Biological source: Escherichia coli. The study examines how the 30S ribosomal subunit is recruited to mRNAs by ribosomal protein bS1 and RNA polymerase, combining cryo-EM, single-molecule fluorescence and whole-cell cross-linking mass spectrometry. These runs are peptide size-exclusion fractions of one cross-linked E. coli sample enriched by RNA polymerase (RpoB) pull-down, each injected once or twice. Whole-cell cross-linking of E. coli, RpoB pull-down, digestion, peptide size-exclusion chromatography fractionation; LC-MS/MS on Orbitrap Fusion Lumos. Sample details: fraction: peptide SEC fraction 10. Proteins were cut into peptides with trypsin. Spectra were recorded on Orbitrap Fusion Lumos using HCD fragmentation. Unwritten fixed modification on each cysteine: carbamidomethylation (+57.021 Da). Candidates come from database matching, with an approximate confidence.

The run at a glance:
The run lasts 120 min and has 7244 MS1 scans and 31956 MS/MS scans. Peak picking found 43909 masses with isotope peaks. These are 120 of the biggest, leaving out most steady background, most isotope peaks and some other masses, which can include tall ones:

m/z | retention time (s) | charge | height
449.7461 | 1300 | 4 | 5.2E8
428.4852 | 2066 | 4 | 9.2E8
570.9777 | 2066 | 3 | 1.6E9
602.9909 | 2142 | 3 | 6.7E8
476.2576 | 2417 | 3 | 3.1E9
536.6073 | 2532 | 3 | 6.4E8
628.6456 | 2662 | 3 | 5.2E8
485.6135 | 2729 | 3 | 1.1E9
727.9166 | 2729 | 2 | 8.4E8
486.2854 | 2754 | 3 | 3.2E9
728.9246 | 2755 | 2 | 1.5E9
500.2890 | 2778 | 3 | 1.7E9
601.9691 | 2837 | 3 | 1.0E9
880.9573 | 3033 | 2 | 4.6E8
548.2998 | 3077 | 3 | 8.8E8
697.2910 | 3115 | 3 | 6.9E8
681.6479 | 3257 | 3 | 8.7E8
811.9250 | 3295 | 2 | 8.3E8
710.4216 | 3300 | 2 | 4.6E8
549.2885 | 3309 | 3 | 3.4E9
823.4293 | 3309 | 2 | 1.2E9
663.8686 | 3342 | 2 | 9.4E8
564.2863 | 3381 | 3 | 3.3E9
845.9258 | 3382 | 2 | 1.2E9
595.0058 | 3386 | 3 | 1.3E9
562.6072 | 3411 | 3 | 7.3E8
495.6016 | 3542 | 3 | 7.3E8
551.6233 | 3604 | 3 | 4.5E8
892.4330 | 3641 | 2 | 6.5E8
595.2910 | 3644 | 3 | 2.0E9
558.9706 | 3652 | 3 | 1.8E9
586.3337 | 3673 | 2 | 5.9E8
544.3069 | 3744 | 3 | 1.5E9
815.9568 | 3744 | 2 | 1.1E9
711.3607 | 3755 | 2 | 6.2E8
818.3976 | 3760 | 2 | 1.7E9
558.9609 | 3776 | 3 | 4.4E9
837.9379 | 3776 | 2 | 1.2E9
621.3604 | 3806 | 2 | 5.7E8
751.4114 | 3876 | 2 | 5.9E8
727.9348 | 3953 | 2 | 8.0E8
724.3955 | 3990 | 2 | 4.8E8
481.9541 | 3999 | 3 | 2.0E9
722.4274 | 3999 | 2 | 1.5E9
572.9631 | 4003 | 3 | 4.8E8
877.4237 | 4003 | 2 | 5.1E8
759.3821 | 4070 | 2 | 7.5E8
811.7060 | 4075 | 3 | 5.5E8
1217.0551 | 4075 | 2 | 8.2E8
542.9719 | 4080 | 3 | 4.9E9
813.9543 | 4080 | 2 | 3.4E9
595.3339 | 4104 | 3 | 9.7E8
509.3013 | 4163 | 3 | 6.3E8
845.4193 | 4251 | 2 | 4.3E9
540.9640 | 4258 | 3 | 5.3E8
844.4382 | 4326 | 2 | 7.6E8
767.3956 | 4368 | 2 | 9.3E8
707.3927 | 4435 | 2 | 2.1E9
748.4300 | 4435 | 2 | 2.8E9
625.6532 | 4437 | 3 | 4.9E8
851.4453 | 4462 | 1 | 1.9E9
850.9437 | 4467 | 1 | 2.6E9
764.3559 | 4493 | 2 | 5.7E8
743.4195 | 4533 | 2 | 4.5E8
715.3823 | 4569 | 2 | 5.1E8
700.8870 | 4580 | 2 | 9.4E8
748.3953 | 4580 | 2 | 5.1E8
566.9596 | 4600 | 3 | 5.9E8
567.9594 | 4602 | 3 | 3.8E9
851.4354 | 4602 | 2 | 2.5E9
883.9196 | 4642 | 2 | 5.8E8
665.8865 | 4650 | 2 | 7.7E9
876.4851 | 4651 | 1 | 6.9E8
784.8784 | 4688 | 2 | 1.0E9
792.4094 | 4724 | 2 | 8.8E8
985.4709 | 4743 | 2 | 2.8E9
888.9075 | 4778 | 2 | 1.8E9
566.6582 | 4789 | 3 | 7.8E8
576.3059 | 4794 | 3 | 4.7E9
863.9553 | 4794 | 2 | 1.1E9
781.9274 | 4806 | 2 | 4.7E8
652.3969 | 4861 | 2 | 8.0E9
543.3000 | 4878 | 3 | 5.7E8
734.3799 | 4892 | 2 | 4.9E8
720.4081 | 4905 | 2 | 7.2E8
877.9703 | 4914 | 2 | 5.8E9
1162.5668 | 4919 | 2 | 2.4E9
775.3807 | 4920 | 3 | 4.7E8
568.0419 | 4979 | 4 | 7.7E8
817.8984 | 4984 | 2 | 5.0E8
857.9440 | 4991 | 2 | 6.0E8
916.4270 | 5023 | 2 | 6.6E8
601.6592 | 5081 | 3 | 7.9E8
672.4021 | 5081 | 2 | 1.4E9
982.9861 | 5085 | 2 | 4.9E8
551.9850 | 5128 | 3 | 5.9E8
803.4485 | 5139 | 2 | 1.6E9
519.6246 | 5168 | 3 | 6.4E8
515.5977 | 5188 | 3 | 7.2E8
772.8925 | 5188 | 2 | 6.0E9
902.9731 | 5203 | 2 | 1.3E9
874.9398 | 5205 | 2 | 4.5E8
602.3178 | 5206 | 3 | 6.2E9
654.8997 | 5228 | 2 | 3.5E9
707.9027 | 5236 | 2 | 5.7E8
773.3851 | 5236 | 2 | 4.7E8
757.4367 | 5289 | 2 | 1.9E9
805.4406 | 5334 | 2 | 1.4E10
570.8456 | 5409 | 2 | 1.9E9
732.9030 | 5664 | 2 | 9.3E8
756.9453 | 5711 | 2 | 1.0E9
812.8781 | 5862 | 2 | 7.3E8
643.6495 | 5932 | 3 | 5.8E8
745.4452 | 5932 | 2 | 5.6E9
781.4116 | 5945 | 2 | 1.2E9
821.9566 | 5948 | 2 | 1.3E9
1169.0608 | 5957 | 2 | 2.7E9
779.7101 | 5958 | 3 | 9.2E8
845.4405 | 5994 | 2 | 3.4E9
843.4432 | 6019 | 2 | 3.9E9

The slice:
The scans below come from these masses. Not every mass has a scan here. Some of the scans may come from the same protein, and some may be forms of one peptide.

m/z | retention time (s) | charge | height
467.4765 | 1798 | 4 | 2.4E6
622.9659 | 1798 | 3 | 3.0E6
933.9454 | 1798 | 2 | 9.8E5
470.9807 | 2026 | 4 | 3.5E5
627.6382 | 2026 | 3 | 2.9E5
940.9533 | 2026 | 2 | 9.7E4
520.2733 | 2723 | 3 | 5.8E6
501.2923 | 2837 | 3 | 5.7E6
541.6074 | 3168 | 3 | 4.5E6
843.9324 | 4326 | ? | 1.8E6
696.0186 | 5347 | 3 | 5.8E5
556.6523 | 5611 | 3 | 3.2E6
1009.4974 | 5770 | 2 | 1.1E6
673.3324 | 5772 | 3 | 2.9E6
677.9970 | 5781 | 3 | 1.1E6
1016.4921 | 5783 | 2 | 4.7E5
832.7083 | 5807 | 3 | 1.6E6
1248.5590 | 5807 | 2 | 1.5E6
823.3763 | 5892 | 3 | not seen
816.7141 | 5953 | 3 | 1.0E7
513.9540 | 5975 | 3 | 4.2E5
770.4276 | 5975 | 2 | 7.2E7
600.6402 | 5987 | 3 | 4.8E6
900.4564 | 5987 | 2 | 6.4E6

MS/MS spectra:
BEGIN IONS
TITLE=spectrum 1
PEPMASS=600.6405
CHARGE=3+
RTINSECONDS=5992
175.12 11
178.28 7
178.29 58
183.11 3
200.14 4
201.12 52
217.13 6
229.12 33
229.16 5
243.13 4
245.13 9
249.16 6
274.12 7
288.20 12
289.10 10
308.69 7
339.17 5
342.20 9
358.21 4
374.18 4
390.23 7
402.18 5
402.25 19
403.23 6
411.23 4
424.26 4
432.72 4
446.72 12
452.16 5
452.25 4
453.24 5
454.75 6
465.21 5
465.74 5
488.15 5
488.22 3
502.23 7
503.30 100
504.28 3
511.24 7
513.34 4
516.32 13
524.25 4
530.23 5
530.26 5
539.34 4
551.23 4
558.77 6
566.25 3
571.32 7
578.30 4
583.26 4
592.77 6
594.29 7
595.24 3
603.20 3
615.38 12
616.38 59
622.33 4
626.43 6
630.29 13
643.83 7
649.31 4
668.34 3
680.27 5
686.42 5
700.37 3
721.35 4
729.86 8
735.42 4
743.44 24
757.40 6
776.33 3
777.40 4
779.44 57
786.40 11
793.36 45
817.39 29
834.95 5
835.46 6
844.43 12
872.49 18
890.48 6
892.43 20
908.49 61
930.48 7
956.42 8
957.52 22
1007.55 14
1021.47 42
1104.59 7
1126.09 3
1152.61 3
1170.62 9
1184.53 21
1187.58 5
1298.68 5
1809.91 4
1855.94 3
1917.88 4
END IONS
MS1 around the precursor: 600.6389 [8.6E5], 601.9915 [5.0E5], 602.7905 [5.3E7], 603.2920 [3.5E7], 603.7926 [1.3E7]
Peak annotations:
175.12: y1 +R
288.20: y2 +I
402.25: y3 +N
503.30: y4 +T
616.38: y5 +I
308.69: y5++
779.44: y6 +Y
390.23: y6++
908.49: y7 +E
454.75: y7++
1007.55: y8 +V
504.28: y8++
1170.62: y9 +Y
1298.68: y10 +Q
729.86: y11++ +C
786.40: y12++ +L
229.12: b2 +DI
342.20: b3 +L
502.23: b4 +C
630.29: b5 +Q
793.36: b6 +Y
892.43: b7 +V
1021.47: b8 +E
1184.53: b9 +Y
890.48: y7-H2O
1152.61: y9-H2O
721.35: y11-NH3++
777.40: y12-H2O++
776.33: b6-NH3
201.12: a2
274.12: int(LC)
289.10: int(CQ)
402.18: int(LCQ)
452.16: int(CQY)
551.23: int(CQYV)
Match: DILCQYVEYITNIR
Reliability: 99%
Also possible: none
Protein: Ribonucleoside-diphosphate reductase 1 subunit beta (nrdB, P69925)
Apparently also in the isolation window: ERAEISMLEGAVLDIR (3+, m/z 601.32): y3 403.23, y4 516.32, y5 615.38, y6 686.42, y7 743.44, b7 817.39, y8 872.49, b8 930.48, b11 1187.58

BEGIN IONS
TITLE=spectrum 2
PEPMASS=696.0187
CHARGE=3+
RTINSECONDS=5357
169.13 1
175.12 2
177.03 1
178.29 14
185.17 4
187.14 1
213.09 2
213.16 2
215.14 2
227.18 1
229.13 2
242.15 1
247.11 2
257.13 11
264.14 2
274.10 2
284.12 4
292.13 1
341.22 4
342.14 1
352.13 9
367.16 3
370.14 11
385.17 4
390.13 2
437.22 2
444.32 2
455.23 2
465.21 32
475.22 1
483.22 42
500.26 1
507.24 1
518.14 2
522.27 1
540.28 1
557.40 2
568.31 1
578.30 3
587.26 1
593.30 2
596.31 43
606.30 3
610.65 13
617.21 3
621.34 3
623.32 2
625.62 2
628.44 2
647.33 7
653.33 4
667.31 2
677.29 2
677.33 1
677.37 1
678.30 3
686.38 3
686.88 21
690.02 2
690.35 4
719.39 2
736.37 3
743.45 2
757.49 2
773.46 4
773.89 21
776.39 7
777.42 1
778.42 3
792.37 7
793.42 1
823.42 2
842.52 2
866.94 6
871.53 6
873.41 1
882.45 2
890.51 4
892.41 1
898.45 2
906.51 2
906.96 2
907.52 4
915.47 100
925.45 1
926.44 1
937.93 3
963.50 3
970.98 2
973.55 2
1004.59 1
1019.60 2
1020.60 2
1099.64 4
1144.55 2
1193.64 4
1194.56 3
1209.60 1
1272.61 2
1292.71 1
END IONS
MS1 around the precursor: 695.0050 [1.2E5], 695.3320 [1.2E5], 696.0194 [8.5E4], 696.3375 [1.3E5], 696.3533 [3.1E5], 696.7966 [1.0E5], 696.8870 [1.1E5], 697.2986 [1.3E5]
Peak annotations:
175.12: y1 +R
621.34: y5
736.37: y6 +D
773.89: y12++
866.94: y14++ +SV
915.47: y15++ +P
610.65: y15+++
653.33: y16+++ +Q
257.13: b3 +GAQ
540.28: b6 +PSV
623.32: y10-H2O++
906.96: y15-NH3++
970.98: y16-NH3++
522.27: b6-H2O
229.13: a3
690.02: precursor-H2O+++
690.35: precursor-NH3+++
Match: GAQPSVPWREEIDAFLDR
Reliability: 90%
Also possible: none
Protein: Ribokinase (rbsK, P0A9J7)

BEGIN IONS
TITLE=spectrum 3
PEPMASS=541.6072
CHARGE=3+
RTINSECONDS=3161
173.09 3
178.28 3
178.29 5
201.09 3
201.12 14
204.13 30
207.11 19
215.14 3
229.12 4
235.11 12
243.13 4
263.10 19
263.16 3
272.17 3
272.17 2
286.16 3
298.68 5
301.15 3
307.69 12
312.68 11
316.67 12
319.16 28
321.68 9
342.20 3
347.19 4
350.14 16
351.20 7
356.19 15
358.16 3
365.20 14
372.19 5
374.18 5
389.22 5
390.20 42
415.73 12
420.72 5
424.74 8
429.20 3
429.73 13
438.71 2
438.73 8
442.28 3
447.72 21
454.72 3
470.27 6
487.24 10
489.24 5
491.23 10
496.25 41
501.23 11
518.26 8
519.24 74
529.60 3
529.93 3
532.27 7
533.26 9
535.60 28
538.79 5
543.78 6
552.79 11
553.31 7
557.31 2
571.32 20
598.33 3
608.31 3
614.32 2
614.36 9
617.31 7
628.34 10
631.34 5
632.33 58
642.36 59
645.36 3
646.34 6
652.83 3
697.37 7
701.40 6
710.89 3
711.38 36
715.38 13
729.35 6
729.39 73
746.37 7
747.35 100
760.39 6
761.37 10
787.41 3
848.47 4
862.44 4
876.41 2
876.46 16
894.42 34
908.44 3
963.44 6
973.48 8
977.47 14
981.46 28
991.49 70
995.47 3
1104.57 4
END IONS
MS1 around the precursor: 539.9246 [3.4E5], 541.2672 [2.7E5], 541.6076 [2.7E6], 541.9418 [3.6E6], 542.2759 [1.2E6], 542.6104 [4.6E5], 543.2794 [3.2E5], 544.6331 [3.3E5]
Peak annotations: none
Match: no reliable match

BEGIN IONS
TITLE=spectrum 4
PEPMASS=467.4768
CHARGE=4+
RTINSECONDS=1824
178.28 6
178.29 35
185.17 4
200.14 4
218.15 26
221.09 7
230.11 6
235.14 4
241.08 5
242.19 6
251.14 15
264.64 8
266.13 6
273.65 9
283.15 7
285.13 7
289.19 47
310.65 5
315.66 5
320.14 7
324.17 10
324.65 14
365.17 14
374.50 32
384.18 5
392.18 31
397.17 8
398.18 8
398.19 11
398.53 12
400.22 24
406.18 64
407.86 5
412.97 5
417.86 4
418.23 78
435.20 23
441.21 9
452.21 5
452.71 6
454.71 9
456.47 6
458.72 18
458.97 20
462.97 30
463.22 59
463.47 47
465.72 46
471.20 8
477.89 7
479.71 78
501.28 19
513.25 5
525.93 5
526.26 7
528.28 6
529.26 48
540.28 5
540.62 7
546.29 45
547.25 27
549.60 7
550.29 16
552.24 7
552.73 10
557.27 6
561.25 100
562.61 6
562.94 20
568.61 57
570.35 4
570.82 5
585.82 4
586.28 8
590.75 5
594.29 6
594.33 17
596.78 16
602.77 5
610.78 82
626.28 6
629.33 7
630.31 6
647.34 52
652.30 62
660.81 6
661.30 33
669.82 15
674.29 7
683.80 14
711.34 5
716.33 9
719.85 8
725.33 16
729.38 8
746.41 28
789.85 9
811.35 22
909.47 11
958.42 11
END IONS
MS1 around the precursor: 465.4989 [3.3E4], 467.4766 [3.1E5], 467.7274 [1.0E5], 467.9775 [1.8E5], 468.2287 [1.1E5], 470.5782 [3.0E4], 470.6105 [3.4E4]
Peak annotations:
218.15: y2 +AK
289.19: y3 +A
418.23: y4 +E
546.29: y5 +Q
273.65: y5++
647.34: y6 +T
324.17: y6++
746.41: y7 +V
909.47: y8 +Y
719.85: y13++
525.93: y14+++ +H
549.60: y15+++ +A
568.61: y16+++ +G
221.09: b2 +YG
674.29: b7
811.35: b8 +H
406.18: b8++
958.42: b9 +F
479.71: b9++
320.14: b9+++
561.25: b10++ +Y
374.50: b10+++
610.78: b11++ +V
661.30: b12++ +T
441.21: b12+++
725.33: b13++ +Q
789.85: b14++ +E
200.14: y2-H2O
400.22: y4-H2O
528.28: y5-H2O
529.26: y5-NH3
264.64: y5-H2O++
629.33: y6-H2O
630.31: y6-NH3
315.66: y6-NH3++
729.38: y7-NH3
711.34: y13-NH3++
397.17: b8-H2O++
552.24: b10-H2O++
652.30: b12-H2O++
716.33: b13-H2O++
462.97: precursor-H2O++++
463.22: precursor-NH3++++
230.11: int(TQ)
266.13: int(GAH)
285.13: int(HF)
463.47: precursor-NH3++++ isotope
526.26: y14+++ isotope
Match: YGAHGTSHFYVTQEAAK
Reliability: 99%
Also possible: none
Protein: Acetate kinase (ackA, P0A6A5)

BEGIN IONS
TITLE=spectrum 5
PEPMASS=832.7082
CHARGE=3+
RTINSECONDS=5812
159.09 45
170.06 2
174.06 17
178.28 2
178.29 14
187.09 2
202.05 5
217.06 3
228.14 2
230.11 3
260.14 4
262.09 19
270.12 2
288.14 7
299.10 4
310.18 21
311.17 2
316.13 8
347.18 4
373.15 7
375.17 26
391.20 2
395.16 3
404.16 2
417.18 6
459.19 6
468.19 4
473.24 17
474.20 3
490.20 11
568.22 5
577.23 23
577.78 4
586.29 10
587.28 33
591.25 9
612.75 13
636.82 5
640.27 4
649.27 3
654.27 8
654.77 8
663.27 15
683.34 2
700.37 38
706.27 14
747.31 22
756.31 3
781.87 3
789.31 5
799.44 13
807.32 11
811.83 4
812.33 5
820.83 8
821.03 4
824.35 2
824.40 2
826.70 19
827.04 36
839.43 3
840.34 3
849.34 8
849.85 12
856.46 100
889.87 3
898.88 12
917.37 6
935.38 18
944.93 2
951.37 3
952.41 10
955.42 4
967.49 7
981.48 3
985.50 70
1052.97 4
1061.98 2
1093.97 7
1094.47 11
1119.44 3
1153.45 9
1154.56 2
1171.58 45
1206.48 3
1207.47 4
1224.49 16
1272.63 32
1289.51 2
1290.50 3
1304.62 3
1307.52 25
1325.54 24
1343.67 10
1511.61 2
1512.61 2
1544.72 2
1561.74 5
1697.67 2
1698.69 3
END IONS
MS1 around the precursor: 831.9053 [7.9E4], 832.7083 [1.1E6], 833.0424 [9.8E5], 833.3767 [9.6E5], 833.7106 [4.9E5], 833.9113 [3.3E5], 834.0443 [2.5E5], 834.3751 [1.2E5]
Peak annotations:
310.18: y2 +YK
473.24: y3 +Y
587.28: y4 +N
700.37: y5 +L
799.44: y6 +V
856.46: y7 +G
985.50: y8 +E
1171.58: y9 +W
586.29: y9++
1272.63: y10 +T
636.82: y10++
1343.67: y11 +A
1561.74: y12 +W[Dioxidation]
262.09: b2 +M[Oxidation]N
375.17: b3 +I
490.20: b4 +D
591.25: b5 +T
706.27: b6 +D
807.32: b7 +T
935.38: b8 +Q
1153.45: b9 +W[Dioxidation]
1224.49: b10 +A
1325.54: b11 +T
1511.61: b12 +W
1697.67: b14 +EG
683.34: y5-NH3
839.43: y7-NH3
967.49: y8-H2O
1154.56: y9-NH3
577.78: y9-NH3++
1544.72: y12-NH3
944.93: y15-NH3++
1052.97: y17-NH3++
311.17: b3-CH4SO
789.31: b7-H2O
917.37: b8-H2O
1206.48: b10-H2O
1207.47: b10-NH3
1307.52: b11-H2O
347.18: a3
826.70: precursor-H2O+++
827.04: precursor-NH3+++
228.14: int(NI)
230.11: int(TQ)
260.14: int(TW-CO)
270.12: int(TW-H2O)
288.14: int(TW)
316.13: int(WE)
373.15: int(WEG)
391.20: int(LNY)
417.18: int(TWE)
474.20: int(TWEG)
159.09: W immonium
1512.61: b12 isotope
1698.69: b14 isotope
Match: M[Oxidation]NIDTDTQW[Dioxidation]ATWEGVLNYYK
Reliability: 90%
Also possible: none
Protein: Fructose-bisphosphate aldolase class 2 (fbaA, P0AB72)

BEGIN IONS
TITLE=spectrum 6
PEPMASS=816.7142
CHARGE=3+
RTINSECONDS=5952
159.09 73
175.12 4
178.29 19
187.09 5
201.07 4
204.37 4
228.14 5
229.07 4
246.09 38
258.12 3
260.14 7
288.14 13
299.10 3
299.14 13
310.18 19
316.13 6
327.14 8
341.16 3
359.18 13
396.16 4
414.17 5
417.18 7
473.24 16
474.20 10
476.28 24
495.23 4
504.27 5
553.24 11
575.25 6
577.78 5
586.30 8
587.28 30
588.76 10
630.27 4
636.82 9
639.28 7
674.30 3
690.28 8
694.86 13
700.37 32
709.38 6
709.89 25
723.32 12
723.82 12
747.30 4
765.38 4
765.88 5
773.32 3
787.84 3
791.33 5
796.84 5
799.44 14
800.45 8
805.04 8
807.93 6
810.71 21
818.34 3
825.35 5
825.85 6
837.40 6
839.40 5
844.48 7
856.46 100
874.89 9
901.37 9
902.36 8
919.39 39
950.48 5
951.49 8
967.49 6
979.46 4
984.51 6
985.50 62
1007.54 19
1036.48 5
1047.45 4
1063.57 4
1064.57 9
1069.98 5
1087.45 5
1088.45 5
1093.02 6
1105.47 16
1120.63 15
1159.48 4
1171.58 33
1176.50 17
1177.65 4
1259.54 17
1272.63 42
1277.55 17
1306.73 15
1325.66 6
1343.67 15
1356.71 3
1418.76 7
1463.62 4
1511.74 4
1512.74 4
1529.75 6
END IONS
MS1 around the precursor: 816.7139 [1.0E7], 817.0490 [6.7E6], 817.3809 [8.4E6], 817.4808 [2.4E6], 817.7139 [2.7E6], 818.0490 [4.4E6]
Compared with scan 5, this peptide measures about 47.98 Da lighter. Shared peaks include that scan's y6, y7, y8, y9, y9++, y10, y10++ and y11. Shifted by that mass: that scan's b9 to 1105.47, b10 to 1176.50, b11 to 1277.55, b12 to 1463.62.
Peak annotations:
310.18: y2 +YK
473.24: y3 +Y
587.28: y4 +N
700.37: y5 +L
799.44: y6 +V
856.46: y7 +G
985.50: y8 +E
1171.58: y9 +W
586.30: y9++
1272.63: y10 +T
636.82: y10++
1343.67: y11 +A
1529.75: y12 +W
765.38: y12++
246.09: b2 +MN
359.18: b3 +I
474.20: b4 +D
575.25: b5 +T
690.28: b6 +D
791.33: b7 +T
919.39: b8 +Q
1105.47: b9 +W
1176.50: b10 +A
1277.55: b11 +T
1463.62: b12 +W
967.49: y8-H2O
577.78: y9-NH3++
1325.66: y11-H2O
1511.74: y12-H2O
979.46: y16-NH3++
1036.48: y17-H2O++
1093.02: y18-H2O++
229.07: b2-NH3
341.16: b3-H2O
773.32: b7-H2O
901.37: b8-H2O
902.36: b8-NH3
1087.45: b9-H2O
1088.45: b9-NH3
1159.48: b10-NH3
1259.54: b11-H2O
810.71: precursor-H2O+++
228.14: int(NI)
258.12: int(WA)
260.14: int(TW-CO)
288.14: int(TW)
299.14: int(YY-CO)
316.13: int(WE)
327.14: int(YY)
417.18: int(TWE)
159.09: W immonium
765.88: y12++ isotope
1512.74: y12-H2O isotope
Match: MNIDTDTQWATWEGVLNYYK
Reliability: 99%
Also possible: none
Protein: Fructose-bisphosphate aldolase class 2 (fbaA, P0AB72)

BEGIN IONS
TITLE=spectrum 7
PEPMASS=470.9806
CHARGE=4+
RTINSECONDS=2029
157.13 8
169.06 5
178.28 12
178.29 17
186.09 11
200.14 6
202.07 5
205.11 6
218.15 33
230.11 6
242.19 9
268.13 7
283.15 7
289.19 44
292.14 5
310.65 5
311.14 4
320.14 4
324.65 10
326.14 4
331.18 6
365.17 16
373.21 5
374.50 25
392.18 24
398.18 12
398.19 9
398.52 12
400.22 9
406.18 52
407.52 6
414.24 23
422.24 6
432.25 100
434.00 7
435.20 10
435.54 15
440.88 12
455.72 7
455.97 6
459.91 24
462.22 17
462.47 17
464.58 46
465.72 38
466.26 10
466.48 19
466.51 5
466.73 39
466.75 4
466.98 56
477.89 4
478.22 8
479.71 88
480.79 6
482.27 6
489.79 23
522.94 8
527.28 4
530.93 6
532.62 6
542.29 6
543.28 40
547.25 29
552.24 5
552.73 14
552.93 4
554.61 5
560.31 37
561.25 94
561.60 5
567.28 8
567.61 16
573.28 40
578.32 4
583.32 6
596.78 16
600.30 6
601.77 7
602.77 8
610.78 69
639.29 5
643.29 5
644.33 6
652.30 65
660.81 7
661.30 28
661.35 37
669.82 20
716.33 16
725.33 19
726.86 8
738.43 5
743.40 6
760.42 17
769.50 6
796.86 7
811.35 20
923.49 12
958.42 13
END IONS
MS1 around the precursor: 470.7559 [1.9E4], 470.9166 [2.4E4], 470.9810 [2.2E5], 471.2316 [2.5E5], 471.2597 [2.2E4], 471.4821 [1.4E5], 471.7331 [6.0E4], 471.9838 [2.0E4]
Compared with scan 4, this peptide measures about 14.02 Da heavier. Shared peaks include scan 4's b9+++, b10++, b10+++, b11++, b12++, b13++, y2 and y3. Moved by the same mass, divided by the ion's charge: scan 4's b14++ to 796.86, y4 to 432.25, y5 to 560.31, y6 to 661.35, y6++ to 331.18.
Peak annotations:
218.15: y2 +AK
289.19: y3 +A
432.25: y4 +E[Methyl]
560.31: y5 +Q
661.35: y6 +T
331.18: y6++
760.42: y7 +V
923.49: y8 +Y
726.86: y13++
573.28: y16+++ +GAH
811.35: b8
406.18: b8++
958.42: b9 +F
479.71: b9++
320.14: b9+++
561.25: b10++ +Y
374.50: b10+++
610.78: b11++ +V
407.52: b11+++
661.30: b12++ +T
725.33: b13++ +Q
796.86: b14++ +E[Methyl]
200.14: y2-H2O
414.24: y4-H2O
542.29: y5-H2O
543.28: y5-NH3
644.33: y6-NH3
743.40: y7-NH3
552.24: b10-H2O++
601.77: b11-H2O++
652.30: b12-H2O++
716.33: b13-H2O++
466.48: precursor-H2O++++
466.73: precursor-NH3++++
230.11: int(TQ)
283.15: int(FY-CO)
311.14: int(FY)
466.98: precursor-NH3++++ isotope
Match: YGAHGTSHFYVTQE[Methyl]AAK
Reliability: 90%
Also possible: none
Protein: Acetate kinase (ackA, P0A6A5)

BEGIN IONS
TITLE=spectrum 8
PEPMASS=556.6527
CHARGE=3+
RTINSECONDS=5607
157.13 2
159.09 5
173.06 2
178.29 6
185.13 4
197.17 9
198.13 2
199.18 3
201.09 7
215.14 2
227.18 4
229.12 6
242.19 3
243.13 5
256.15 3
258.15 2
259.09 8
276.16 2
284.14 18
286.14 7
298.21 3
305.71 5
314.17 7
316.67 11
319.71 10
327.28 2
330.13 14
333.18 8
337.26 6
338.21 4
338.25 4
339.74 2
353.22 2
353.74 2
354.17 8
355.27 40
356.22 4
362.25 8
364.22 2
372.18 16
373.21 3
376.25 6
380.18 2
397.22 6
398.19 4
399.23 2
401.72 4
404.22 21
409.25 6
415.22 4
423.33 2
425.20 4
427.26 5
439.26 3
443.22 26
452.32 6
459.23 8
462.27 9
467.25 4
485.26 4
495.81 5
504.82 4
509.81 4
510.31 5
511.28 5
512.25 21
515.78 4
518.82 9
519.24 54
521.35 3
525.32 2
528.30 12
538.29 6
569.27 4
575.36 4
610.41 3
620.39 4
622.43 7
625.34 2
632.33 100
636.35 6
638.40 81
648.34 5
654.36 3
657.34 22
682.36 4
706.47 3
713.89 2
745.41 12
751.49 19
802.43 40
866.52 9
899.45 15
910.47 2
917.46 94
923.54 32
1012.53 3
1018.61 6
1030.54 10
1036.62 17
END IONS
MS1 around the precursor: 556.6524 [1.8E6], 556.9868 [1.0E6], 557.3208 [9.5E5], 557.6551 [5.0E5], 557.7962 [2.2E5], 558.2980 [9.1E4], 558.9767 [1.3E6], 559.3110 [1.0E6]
Peak annotations:
276.16: y2 +EK
333.18: y3 +G
404.22: y4 +A
519.24: y5 +D
632.33: y6 +L
316.67: y6++
745.41: y7 +L
373.21: y7++
802.43: y8 +G
401.72: y8++
917.46: y9 +D
459.23: y9++
1030.54: y10 +I
515.78: y10++
657.34: y12++ +PW
713.89: y13++ +L
242.19: b2 +KL
355.27: b3 +L
452.32: b4 +P
638.40: b5 +W
319.71: b5++
751.49: b6 +I
376.25: b6++
866.52: b7 +D
923.54: b8 +G
462.27: b8++
1036.62: b9 +L
518.82: b9++
575.36: b10++ +L
258.15: y2-H2O
899.45: y9-H2O
1012.53: y10-H2O
648.34: y12-H2O++
337.26: b3-H2O
338.25: b3-NH3
620.39: b5-H2O
1018.61: b9-H2O
509.81: b9-H2O++
327.28: a3
610.41: a5
173.06: int(DG)
199.18: int(LL-CO)
227.18: int(LL)
229.12: int(ID)
256.15: int(PW-CO)
284.14: int(PW)
286.14: int(IDG)
397.22: int(LPW)
399.23: int(IDGL)
510.31: int(LLPW)
512.25: int(PWID)
569.27: int(PWIDG)
682.36: int(PWIDGL)
159.09: W immonium
Match: KLLPWIDGLLDAGEK
Reliability: 99%
Also possible: none
Protein: Fructose-bisphosphate aldolase class 2 (fbaA, P0AB72)

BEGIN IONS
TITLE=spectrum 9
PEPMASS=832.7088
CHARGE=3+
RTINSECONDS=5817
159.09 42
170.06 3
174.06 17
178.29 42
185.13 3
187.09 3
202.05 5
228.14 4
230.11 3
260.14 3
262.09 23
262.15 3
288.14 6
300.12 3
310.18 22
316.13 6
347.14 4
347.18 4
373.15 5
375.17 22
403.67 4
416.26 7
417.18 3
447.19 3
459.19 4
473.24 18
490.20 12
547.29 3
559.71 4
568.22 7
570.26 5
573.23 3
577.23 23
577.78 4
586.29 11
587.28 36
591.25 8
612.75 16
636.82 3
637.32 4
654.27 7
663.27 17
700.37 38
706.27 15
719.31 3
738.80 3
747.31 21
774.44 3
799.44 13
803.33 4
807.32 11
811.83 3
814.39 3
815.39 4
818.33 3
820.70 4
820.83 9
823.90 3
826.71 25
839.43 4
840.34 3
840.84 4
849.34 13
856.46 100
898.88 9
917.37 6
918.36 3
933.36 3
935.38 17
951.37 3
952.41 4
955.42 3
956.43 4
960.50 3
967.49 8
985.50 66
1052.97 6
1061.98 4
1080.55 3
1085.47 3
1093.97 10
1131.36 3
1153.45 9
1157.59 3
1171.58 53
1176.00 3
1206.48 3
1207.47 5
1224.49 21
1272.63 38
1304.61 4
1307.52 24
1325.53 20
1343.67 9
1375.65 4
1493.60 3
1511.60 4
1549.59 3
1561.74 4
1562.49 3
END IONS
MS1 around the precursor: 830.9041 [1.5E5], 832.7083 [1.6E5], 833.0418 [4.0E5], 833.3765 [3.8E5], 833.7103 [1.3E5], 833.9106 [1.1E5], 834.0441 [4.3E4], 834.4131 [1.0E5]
Same precursor as scan 5 and at about the same time. Recurring here: that scan's y7, y8, y9, y9++, y10, y10++, y11 and y12.
Peak annotations:
310.18: y2 +YK
473.24: y3 +Y
587.28: y4 +N
700.37: y5 +L
799.44: y6 +V
856.46: y7 +G
985.50: y8 +E
1171.58: y9 +W
586.29: y9++
1272.63: y10 +T
636.82: y10++
1343.67: y11 +A
1561.74: y12 +W[Dioxidation]
262.09: b2 +M[Oxidation]N
375.17: b3 +I
490.20: b4 +D
591.25: b5 +T
706.27: b6 +D
807.32: b7 +T
935.38: b8 +Q
1153.45: b9 +W[Dioxidation]
1224.49: b10 +A
1325.53: b11 +T
570.26: y4-NH3
839.43: y7-NH3
967.49: y8-H2O
577.78: y9-NH3++
1052.97: y17-NH3++
573.23: b5-H2O
917.37: b8-H2O
918.36: b8-NH3
1206.48: b10-H2O
1207.47: b10-NH3
1307.52: b11-H2O
1493.60: b12-H2O
347.18: a3
826.71: precursor-H2O+++
228.14: int(NI)
230.11: int(TQ)
260.14: int(TW-CO)
288.14: int(TW)
316.13: int(WE)
347.14: int(QW[Dioxidation])
373.15: int(WEG)
417.18: int(TWE)
159.09: W immonium
637.32: y10++ isotope
Match: M[Oxidation]NIDTDTQW[Dioxidation]ATWEGVLNYYK
Reliability: 90%
Also possible: none
Protein: Fructose-bisphosphate aldolase class 2 (fbaA, P0AB72)

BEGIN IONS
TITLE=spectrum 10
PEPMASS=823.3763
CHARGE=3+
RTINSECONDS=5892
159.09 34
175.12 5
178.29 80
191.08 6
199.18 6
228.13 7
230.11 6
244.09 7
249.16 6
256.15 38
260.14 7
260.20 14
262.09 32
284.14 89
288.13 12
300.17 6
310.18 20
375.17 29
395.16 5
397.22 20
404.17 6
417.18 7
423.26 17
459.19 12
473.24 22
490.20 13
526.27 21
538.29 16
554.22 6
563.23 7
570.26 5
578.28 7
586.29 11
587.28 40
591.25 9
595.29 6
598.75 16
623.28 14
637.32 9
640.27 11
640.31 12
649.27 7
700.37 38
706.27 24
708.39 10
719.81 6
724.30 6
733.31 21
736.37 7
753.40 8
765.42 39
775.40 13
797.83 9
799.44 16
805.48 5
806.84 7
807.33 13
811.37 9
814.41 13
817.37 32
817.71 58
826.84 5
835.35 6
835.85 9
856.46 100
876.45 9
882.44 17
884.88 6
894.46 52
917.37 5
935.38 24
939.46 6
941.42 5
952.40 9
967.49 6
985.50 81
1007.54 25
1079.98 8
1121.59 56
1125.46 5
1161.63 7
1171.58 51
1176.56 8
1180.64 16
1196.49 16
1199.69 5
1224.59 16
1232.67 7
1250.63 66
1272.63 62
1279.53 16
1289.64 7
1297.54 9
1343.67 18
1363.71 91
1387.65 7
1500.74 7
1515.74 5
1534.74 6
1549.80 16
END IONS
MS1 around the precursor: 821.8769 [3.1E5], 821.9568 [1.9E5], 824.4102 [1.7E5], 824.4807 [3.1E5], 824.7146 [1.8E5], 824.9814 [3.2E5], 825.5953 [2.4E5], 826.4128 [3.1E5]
Against scan 6, the neutral mass is about 19.99 Da heavier. Shared peaks include scan 6's y5, y6, y7, y8, y9, y9++, y10 and y11. Moved by the same mass: scan 6's b9 to 1125.46, b10 to 1196.49, b11 to 1297.54.
Peak annotations:
310.18: y2 +YK
473.24: y3 +Y
587.28: y4 +N
700.37: y5 +L
799.44: y6 +V
856.46: y7 +G
985.50: y8 +E
1171.58: y9 +W
586.29: y9++
1272.63: y10 +T
1343.67: y11 +A
262.09: b2 +M[Oxidation]N
375.17: b3 +I
490.20: b4 +D
591.25: b5 +T
706.27: b6 +D
807.33: b7 +T
935.38: b8 +Q
1125.46: b9 +W[Trp->Kynurenin]
1196.49: b10 +A
1297.54: b11 +T
570.26: y4-NH3
967.49: y8-H2O
1515.74: y12-H2O
917.37: b8-H2O
1279.53: b11-H2O
817.37: precursor-H2O+++
817.71: precursor-NH3+++
228.13: int(NI)
230.11: int(TQ)
260.14: int(TW-CO)
288.13: int(TW)
417.18: int(TWE)
159.09: W immonium
Match: M[Oxidation]NIDTDTQW[Trp->Kynurenin]ATWEGVLNYYK
Reliability: 90%
Also possible: none
Protein: Fructose-bisphosphate aldolase class 2 (fbaA, P0AB72)

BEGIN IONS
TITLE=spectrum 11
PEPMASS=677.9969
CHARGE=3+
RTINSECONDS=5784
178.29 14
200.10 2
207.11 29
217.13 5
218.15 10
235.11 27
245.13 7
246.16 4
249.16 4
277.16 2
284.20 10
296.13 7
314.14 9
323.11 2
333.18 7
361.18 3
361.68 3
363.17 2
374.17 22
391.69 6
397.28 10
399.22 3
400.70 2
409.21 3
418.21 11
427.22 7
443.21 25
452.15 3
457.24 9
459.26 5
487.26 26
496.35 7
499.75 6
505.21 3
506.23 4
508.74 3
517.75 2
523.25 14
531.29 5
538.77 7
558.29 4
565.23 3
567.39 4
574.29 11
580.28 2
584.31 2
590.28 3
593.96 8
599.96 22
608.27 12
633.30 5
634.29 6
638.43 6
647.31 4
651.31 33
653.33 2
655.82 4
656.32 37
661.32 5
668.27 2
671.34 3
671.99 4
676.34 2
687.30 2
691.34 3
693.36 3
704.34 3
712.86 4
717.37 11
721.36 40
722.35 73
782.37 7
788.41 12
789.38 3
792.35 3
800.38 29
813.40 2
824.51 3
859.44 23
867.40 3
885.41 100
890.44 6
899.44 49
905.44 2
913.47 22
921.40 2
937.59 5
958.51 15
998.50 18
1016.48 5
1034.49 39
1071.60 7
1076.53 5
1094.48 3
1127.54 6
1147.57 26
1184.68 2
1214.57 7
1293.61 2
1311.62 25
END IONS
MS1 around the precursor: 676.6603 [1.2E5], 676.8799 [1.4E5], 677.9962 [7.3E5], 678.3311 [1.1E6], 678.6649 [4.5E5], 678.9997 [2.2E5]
Peak annotations:
361.18: y3 +GER
721.36: y7
800.38: y14++
693.36: b6
1214.57: b10
1311.62: b11 +P
400.70: y8-H2O++
905.44: b8-H2O
1293.61: b11-H2O
671.99: precursor-H2O+++
Match: TLAM[Oxidation]IFETYQPGTTTGER
Reliability: 90%
Also possible: none
Protein: HTH-type transcriptional regulator PuuR (puuR, P0A9U6)

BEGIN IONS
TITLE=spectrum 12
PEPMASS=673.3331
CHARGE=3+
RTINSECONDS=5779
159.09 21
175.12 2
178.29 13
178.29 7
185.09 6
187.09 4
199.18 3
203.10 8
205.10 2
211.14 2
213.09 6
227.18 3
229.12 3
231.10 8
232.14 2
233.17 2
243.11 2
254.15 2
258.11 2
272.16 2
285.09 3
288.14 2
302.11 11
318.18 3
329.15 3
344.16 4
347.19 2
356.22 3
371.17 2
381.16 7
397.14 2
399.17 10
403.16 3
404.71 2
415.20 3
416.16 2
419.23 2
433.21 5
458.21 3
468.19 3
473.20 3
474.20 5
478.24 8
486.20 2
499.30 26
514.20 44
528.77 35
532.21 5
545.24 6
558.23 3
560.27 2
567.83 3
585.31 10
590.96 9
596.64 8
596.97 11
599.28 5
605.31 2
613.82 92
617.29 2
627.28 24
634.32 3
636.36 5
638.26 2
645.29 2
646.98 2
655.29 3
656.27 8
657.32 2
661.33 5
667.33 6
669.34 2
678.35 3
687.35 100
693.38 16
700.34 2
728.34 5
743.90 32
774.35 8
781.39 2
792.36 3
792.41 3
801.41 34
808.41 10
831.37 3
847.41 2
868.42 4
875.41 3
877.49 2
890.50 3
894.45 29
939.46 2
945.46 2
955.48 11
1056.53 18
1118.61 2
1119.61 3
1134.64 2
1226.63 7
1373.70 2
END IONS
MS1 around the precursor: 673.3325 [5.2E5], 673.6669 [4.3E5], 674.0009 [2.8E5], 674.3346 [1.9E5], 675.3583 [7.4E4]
Peak annotations:
175.12: y1 +R
499.30: y4 +PNL
636.36: y5 +H
693.38: y6 +G
347.19: y6++
808.41: y7 +D
404.71: y7++
955.48: y8 +F
478.24: y8++
1056.53: y9 +T
528.77: y9++
585.31: y10++ +I
1226.63: y11 +G
613.82: y11++
1373.70: y12 +F
687.35: y12++
743.90: y13++ +L
801.41: y14++ +D
894.45: y15++ +W
596.64: y15+++
231.10: b2 +ET
532.21: b4 +WD
645.29: b5 +L
792.36: b6 +F
678.35: y12-H2O++
792.41: y14-H2O++
213.09: b2-H2O
399.17: b3-H2O
514.20: b4-H2O
627.28: b5-H2O
774.35: b6-H2O
831.37: b7-H2O
203.10: a2
617.29: a5
667.33: precursor-H2O+++
205.10: int(FG)
229.12: int(DL)
254.15: int(GIT-H2O)
272.16: int(GIT)
288.14: int(TW)
302.11: int(WD)
318.18: int(LFG)
403.16: int(TWD)
415.20: int(WDL)
419.23: int(FGIT)
433.21: int(DLFG)
159.09: W immonium
596.97: y15+++ isotope
Match: ETWDLFGITFDGHPNLR
Reliability: 99%
Also possible: none
Protein: NADH-quinone oxidoreductase subunit C/D (nuoC, P33599)

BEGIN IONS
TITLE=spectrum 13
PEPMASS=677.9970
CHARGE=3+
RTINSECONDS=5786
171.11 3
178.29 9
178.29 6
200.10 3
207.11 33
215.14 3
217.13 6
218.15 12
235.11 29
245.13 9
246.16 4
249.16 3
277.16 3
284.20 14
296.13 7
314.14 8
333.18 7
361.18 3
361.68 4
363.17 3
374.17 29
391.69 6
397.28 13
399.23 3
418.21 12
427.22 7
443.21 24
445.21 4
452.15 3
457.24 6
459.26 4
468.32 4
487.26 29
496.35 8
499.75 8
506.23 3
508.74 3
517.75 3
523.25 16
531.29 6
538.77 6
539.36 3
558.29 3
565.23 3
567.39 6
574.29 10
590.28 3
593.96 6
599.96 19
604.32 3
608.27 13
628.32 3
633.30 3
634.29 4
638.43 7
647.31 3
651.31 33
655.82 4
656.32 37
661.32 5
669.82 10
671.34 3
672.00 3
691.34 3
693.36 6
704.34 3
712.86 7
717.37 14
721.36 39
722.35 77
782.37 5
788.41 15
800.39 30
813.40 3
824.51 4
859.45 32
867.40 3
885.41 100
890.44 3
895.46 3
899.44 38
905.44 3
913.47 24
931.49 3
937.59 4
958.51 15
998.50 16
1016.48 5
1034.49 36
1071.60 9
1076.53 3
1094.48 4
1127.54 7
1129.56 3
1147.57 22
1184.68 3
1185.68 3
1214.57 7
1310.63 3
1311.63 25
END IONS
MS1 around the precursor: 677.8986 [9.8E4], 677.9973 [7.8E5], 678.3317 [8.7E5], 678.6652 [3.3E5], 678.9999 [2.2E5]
The same precursor as scan 11 and at about the same time. Shared peaks include scan 11's b6, b10, b11, y3 and y14++.
Peak annotations:
361.18: y3 +GER
800.39: y14++
215.14: b2 +TL
693.36: b6
1214.57: b10
1311.63: b11 +P
445.21: y4-NH3
905.44: b8-H2O
672.00: precursor-H2O+++
Match: TLAM[Oxidation]IFETYQPGTTTGER
Reliability: 90%
Also possible: none
Protein: HTH-type transcriptional regulator PuuR (puuR, P0A9U6)

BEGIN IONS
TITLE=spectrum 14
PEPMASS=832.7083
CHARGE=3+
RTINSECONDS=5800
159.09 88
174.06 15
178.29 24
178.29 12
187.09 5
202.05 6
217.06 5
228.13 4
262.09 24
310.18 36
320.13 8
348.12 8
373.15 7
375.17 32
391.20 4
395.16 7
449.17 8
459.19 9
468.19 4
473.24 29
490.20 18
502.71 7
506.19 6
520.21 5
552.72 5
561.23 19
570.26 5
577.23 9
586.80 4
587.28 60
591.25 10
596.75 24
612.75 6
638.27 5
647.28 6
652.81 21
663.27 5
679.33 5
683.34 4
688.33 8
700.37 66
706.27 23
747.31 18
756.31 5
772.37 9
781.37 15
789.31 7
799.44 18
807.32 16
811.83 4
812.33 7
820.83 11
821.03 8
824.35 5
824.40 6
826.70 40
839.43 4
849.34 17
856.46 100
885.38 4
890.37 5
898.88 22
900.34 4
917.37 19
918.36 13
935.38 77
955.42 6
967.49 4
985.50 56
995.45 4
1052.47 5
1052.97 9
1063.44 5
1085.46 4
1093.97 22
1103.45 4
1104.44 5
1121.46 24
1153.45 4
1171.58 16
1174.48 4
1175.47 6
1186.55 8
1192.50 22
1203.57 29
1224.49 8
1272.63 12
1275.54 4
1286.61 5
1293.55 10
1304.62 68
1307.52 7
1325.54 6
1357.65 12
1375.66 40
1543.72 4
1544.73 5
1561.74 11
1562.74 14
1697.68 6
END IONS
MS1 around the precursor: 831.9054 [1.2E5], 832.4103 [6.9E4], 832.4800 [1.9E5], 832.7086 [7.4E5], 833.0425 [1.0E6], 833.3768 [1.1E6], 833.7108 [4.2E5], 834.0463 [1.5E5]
The same precursor as scan 5 and at about the same time. A modification may sit on another residue here, which would move the fragments between the two sites. Shared peaks include scan 5's y2, y3, y4, y5, y6, y7, y8 and y12.
Peak annotations:
310.18: y2 +YK
473.24: y3 +Y
587.28: y4 +N
700.37: y5 +L
799.44: y6 +V
856.46: y7 +G
985.50: y8 +E
1203.57: y9 +W[Dioxidation]
1304.62: y10 +T
652.81: y10++
1375.66: y11 +A
688.33: y11++
1561.74: y12 +W
781.37: y12++
262.09: b2 +M[Oxidation]N
375.17: b3 +I
490.20: b4 +D
591.25: b5 +T
706.27: b6 +D
807.32: b7 +T
935.38: b8 +Q
1121.46: b9 +W
1192.50: b10 +A
1293.55: b11 +T
1697.68: b14 +W[Dioxidation]EG
570.26: y4-NH3
683.34: y5-NH3
839.43: y7-NH3
967.49: y8-H2O
1186.55: y9-NH3
1286.61: y10-H2O
1357.65: y11-H2O
679.33: y11-H2O++
1543.72: y12-H2O
772.37: y12-H2O++
995.45: y16-NH3++
1052.47: y17-H2O++
1052.97: y17-NH3++
789.31: b7-H2O
917.37: b8-H2O
918.36: b8-NH3
1103.45: b9-H2O
1104.44: b9-NH3
1174.48: b10-H2O
1175.47: b10-NH3
1275.54: b11-H2O
826.70: precursor-H2O+++
228.13: int(NI)
320.13: int(TW[Dioxidation])
348.12: int(W[Dioxidation]E)
391.20: int(LNY)
449.17: int(TW[Dioxidation]E)
506.19: int(TW[Dioxidation]EG)
520.21: int(ATW[Dioxidation]E)
159.09: W immonium
1544.73: y12-H2O isotope
1562.74: y12 isotope
Match: M[Oxidation]NIDTDTQWATW[Dioxidation]EGVLNYYK
Reliability: 90%
Also possible: none
Protein: Fructose-bisphosphate aldolase class 2 (fbaA, P0AB72)

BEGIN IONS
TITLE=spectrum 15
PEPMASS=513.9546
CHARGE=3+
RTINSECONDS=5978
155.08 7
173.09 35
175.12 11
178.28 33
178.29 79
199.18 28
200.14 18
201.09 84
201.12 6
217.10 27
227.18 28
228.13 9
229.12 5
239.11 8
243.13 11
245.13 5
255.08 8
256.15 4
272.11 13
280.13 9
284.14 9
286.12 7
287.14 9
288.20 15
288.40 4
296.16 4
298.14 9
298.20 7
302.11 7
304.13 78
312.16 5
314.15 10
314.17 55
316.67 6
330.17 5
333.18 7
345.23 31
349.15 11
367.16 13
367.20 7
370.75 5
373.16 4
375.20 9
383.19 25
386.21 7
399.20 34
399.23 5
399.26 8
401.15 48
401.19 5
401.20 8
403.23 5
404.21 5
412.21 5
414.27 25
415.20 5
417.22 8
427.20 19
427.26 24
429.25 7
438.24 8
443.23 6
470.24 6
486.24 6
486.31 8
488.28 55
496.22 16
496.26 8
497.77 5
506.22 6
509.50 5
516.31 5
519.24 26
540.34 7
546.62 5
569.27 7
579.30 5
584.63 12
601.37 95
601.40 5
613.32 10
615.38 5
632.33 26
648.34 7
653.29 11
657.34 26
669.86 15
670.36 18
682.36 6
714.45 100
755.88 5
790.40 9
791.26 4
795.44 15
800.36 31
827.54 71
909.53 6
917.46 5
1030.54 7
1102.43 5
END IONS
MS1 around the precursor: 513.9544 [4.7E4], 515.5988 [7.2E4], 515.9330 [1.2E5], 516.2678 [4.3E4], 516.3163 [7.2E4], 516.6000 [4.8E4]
Compared with scan 8, this peptide measures about 128.09 Da lighter. The peaks in common include scan 8's y3, y4, y5, y6, y6++, y9, y10 and y12++. Moved by the same mass: that scan's b3 to 227.18 (b2 here), b8 to 795.44 (b7 here).
Peak annotations:
333.18: y3 +GEK
404.21: y4 +A
519.24: y5 +D
632.33: y6 +L
316.67: y6++
917.46: y9 +DGL
1030.54: y10 +I
657.34: y12++ +PW
227.18: b2 +LL
795.44: b7
386.21: y4-H2O
648.34: y12-H2O++
199.18: a2
Match: LLPWIDGLLDAGEK
Reliability: 90%
Also possible: none
Protein: Fructose-bisphosphate aldolase class 2 (fbaA, P0AB72)

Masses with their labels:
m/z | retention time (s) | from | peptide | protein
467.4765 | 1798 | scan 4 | YGAHGTSHFYVTQEAAK | ackA
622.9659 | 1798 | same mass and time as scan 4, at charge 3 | YGAHGTSHFYVTQEAAK | ackA
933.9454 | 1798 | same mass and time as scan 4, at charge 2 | YGAHGTSHFYVTQEAAK | ackA
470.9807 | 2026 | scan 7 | YGAHGTSHFYVTQE[Methyl]AAK | ackA
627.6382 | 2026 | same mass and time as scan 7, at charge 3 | YGAHGTSHFYVTQE[Methyl]AAK | ackA
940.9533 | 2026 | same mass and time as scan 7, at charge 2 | YGAHGTSHFYVTQE[Methyl]AAK | ackA
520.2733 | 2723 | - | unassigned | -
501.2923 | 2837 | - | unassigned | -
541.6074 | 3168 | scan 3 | unassigned | -
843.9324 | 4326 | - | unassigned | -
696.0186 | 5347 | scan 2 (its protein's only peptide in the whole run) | GAQPSVPWREEIDAFLDR | rbsK (rests on one peptide)
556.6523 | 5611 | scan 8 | KLLPWIDGLLDAGEK | fbaA
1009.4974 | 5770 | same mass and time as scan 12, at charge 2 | ETWDLFGITFDGHPNLR | nuoC
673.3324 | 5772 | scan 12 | ETWDLFGITFDGHPNLR | nuoC
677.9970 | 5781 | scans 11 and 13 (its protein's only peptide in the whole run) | TLAM[Oxidation]IFETYQPGTTTGER | puuR (rests on one peptide)
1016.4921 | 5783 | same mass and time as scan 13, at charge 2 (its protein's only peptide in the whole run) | TLAM[Oxidation]IFETYQPGTTTGER | puuR (rests on one peptide)
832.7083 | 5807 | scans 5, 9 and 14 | M[Oxidation]NIDTDTQW[Dioxidation]ATWEGVLNYYK | fbaA
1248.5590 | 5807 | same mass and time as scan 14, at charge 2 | M[Oxidation]NIDTDTQWATW[Dioxidation]EGVLNYYK | fbaA
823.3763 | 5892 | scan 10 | M[Oxidation]NIDTDTQW[Trp->Kynurenin]ATWEGVLNYYK | fbaA
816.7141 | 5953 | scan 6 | MNIDTDTQWATWEGVLNYYK | fbaA
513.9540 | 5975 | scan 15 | LLPWIDGLLDAGEK | fbaA
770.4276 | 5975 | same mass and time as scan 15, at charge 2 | LLPWIDGLLDAGEK | fbaA
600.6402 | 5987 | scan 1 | DILCQYVEYITNIR | nrdB
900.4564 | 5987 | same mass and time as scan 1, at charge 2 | DILCQYVEYITNIR | nrdB

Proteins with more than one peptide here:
- Scans 5, 6, 8, 9, 10, 14 and 15: 3 peptides of Fructose-bisphosphate aldolase class 2 (fbaA, P0AB72). These scans cover residues 115-129 and 286-305 of its 359 residues.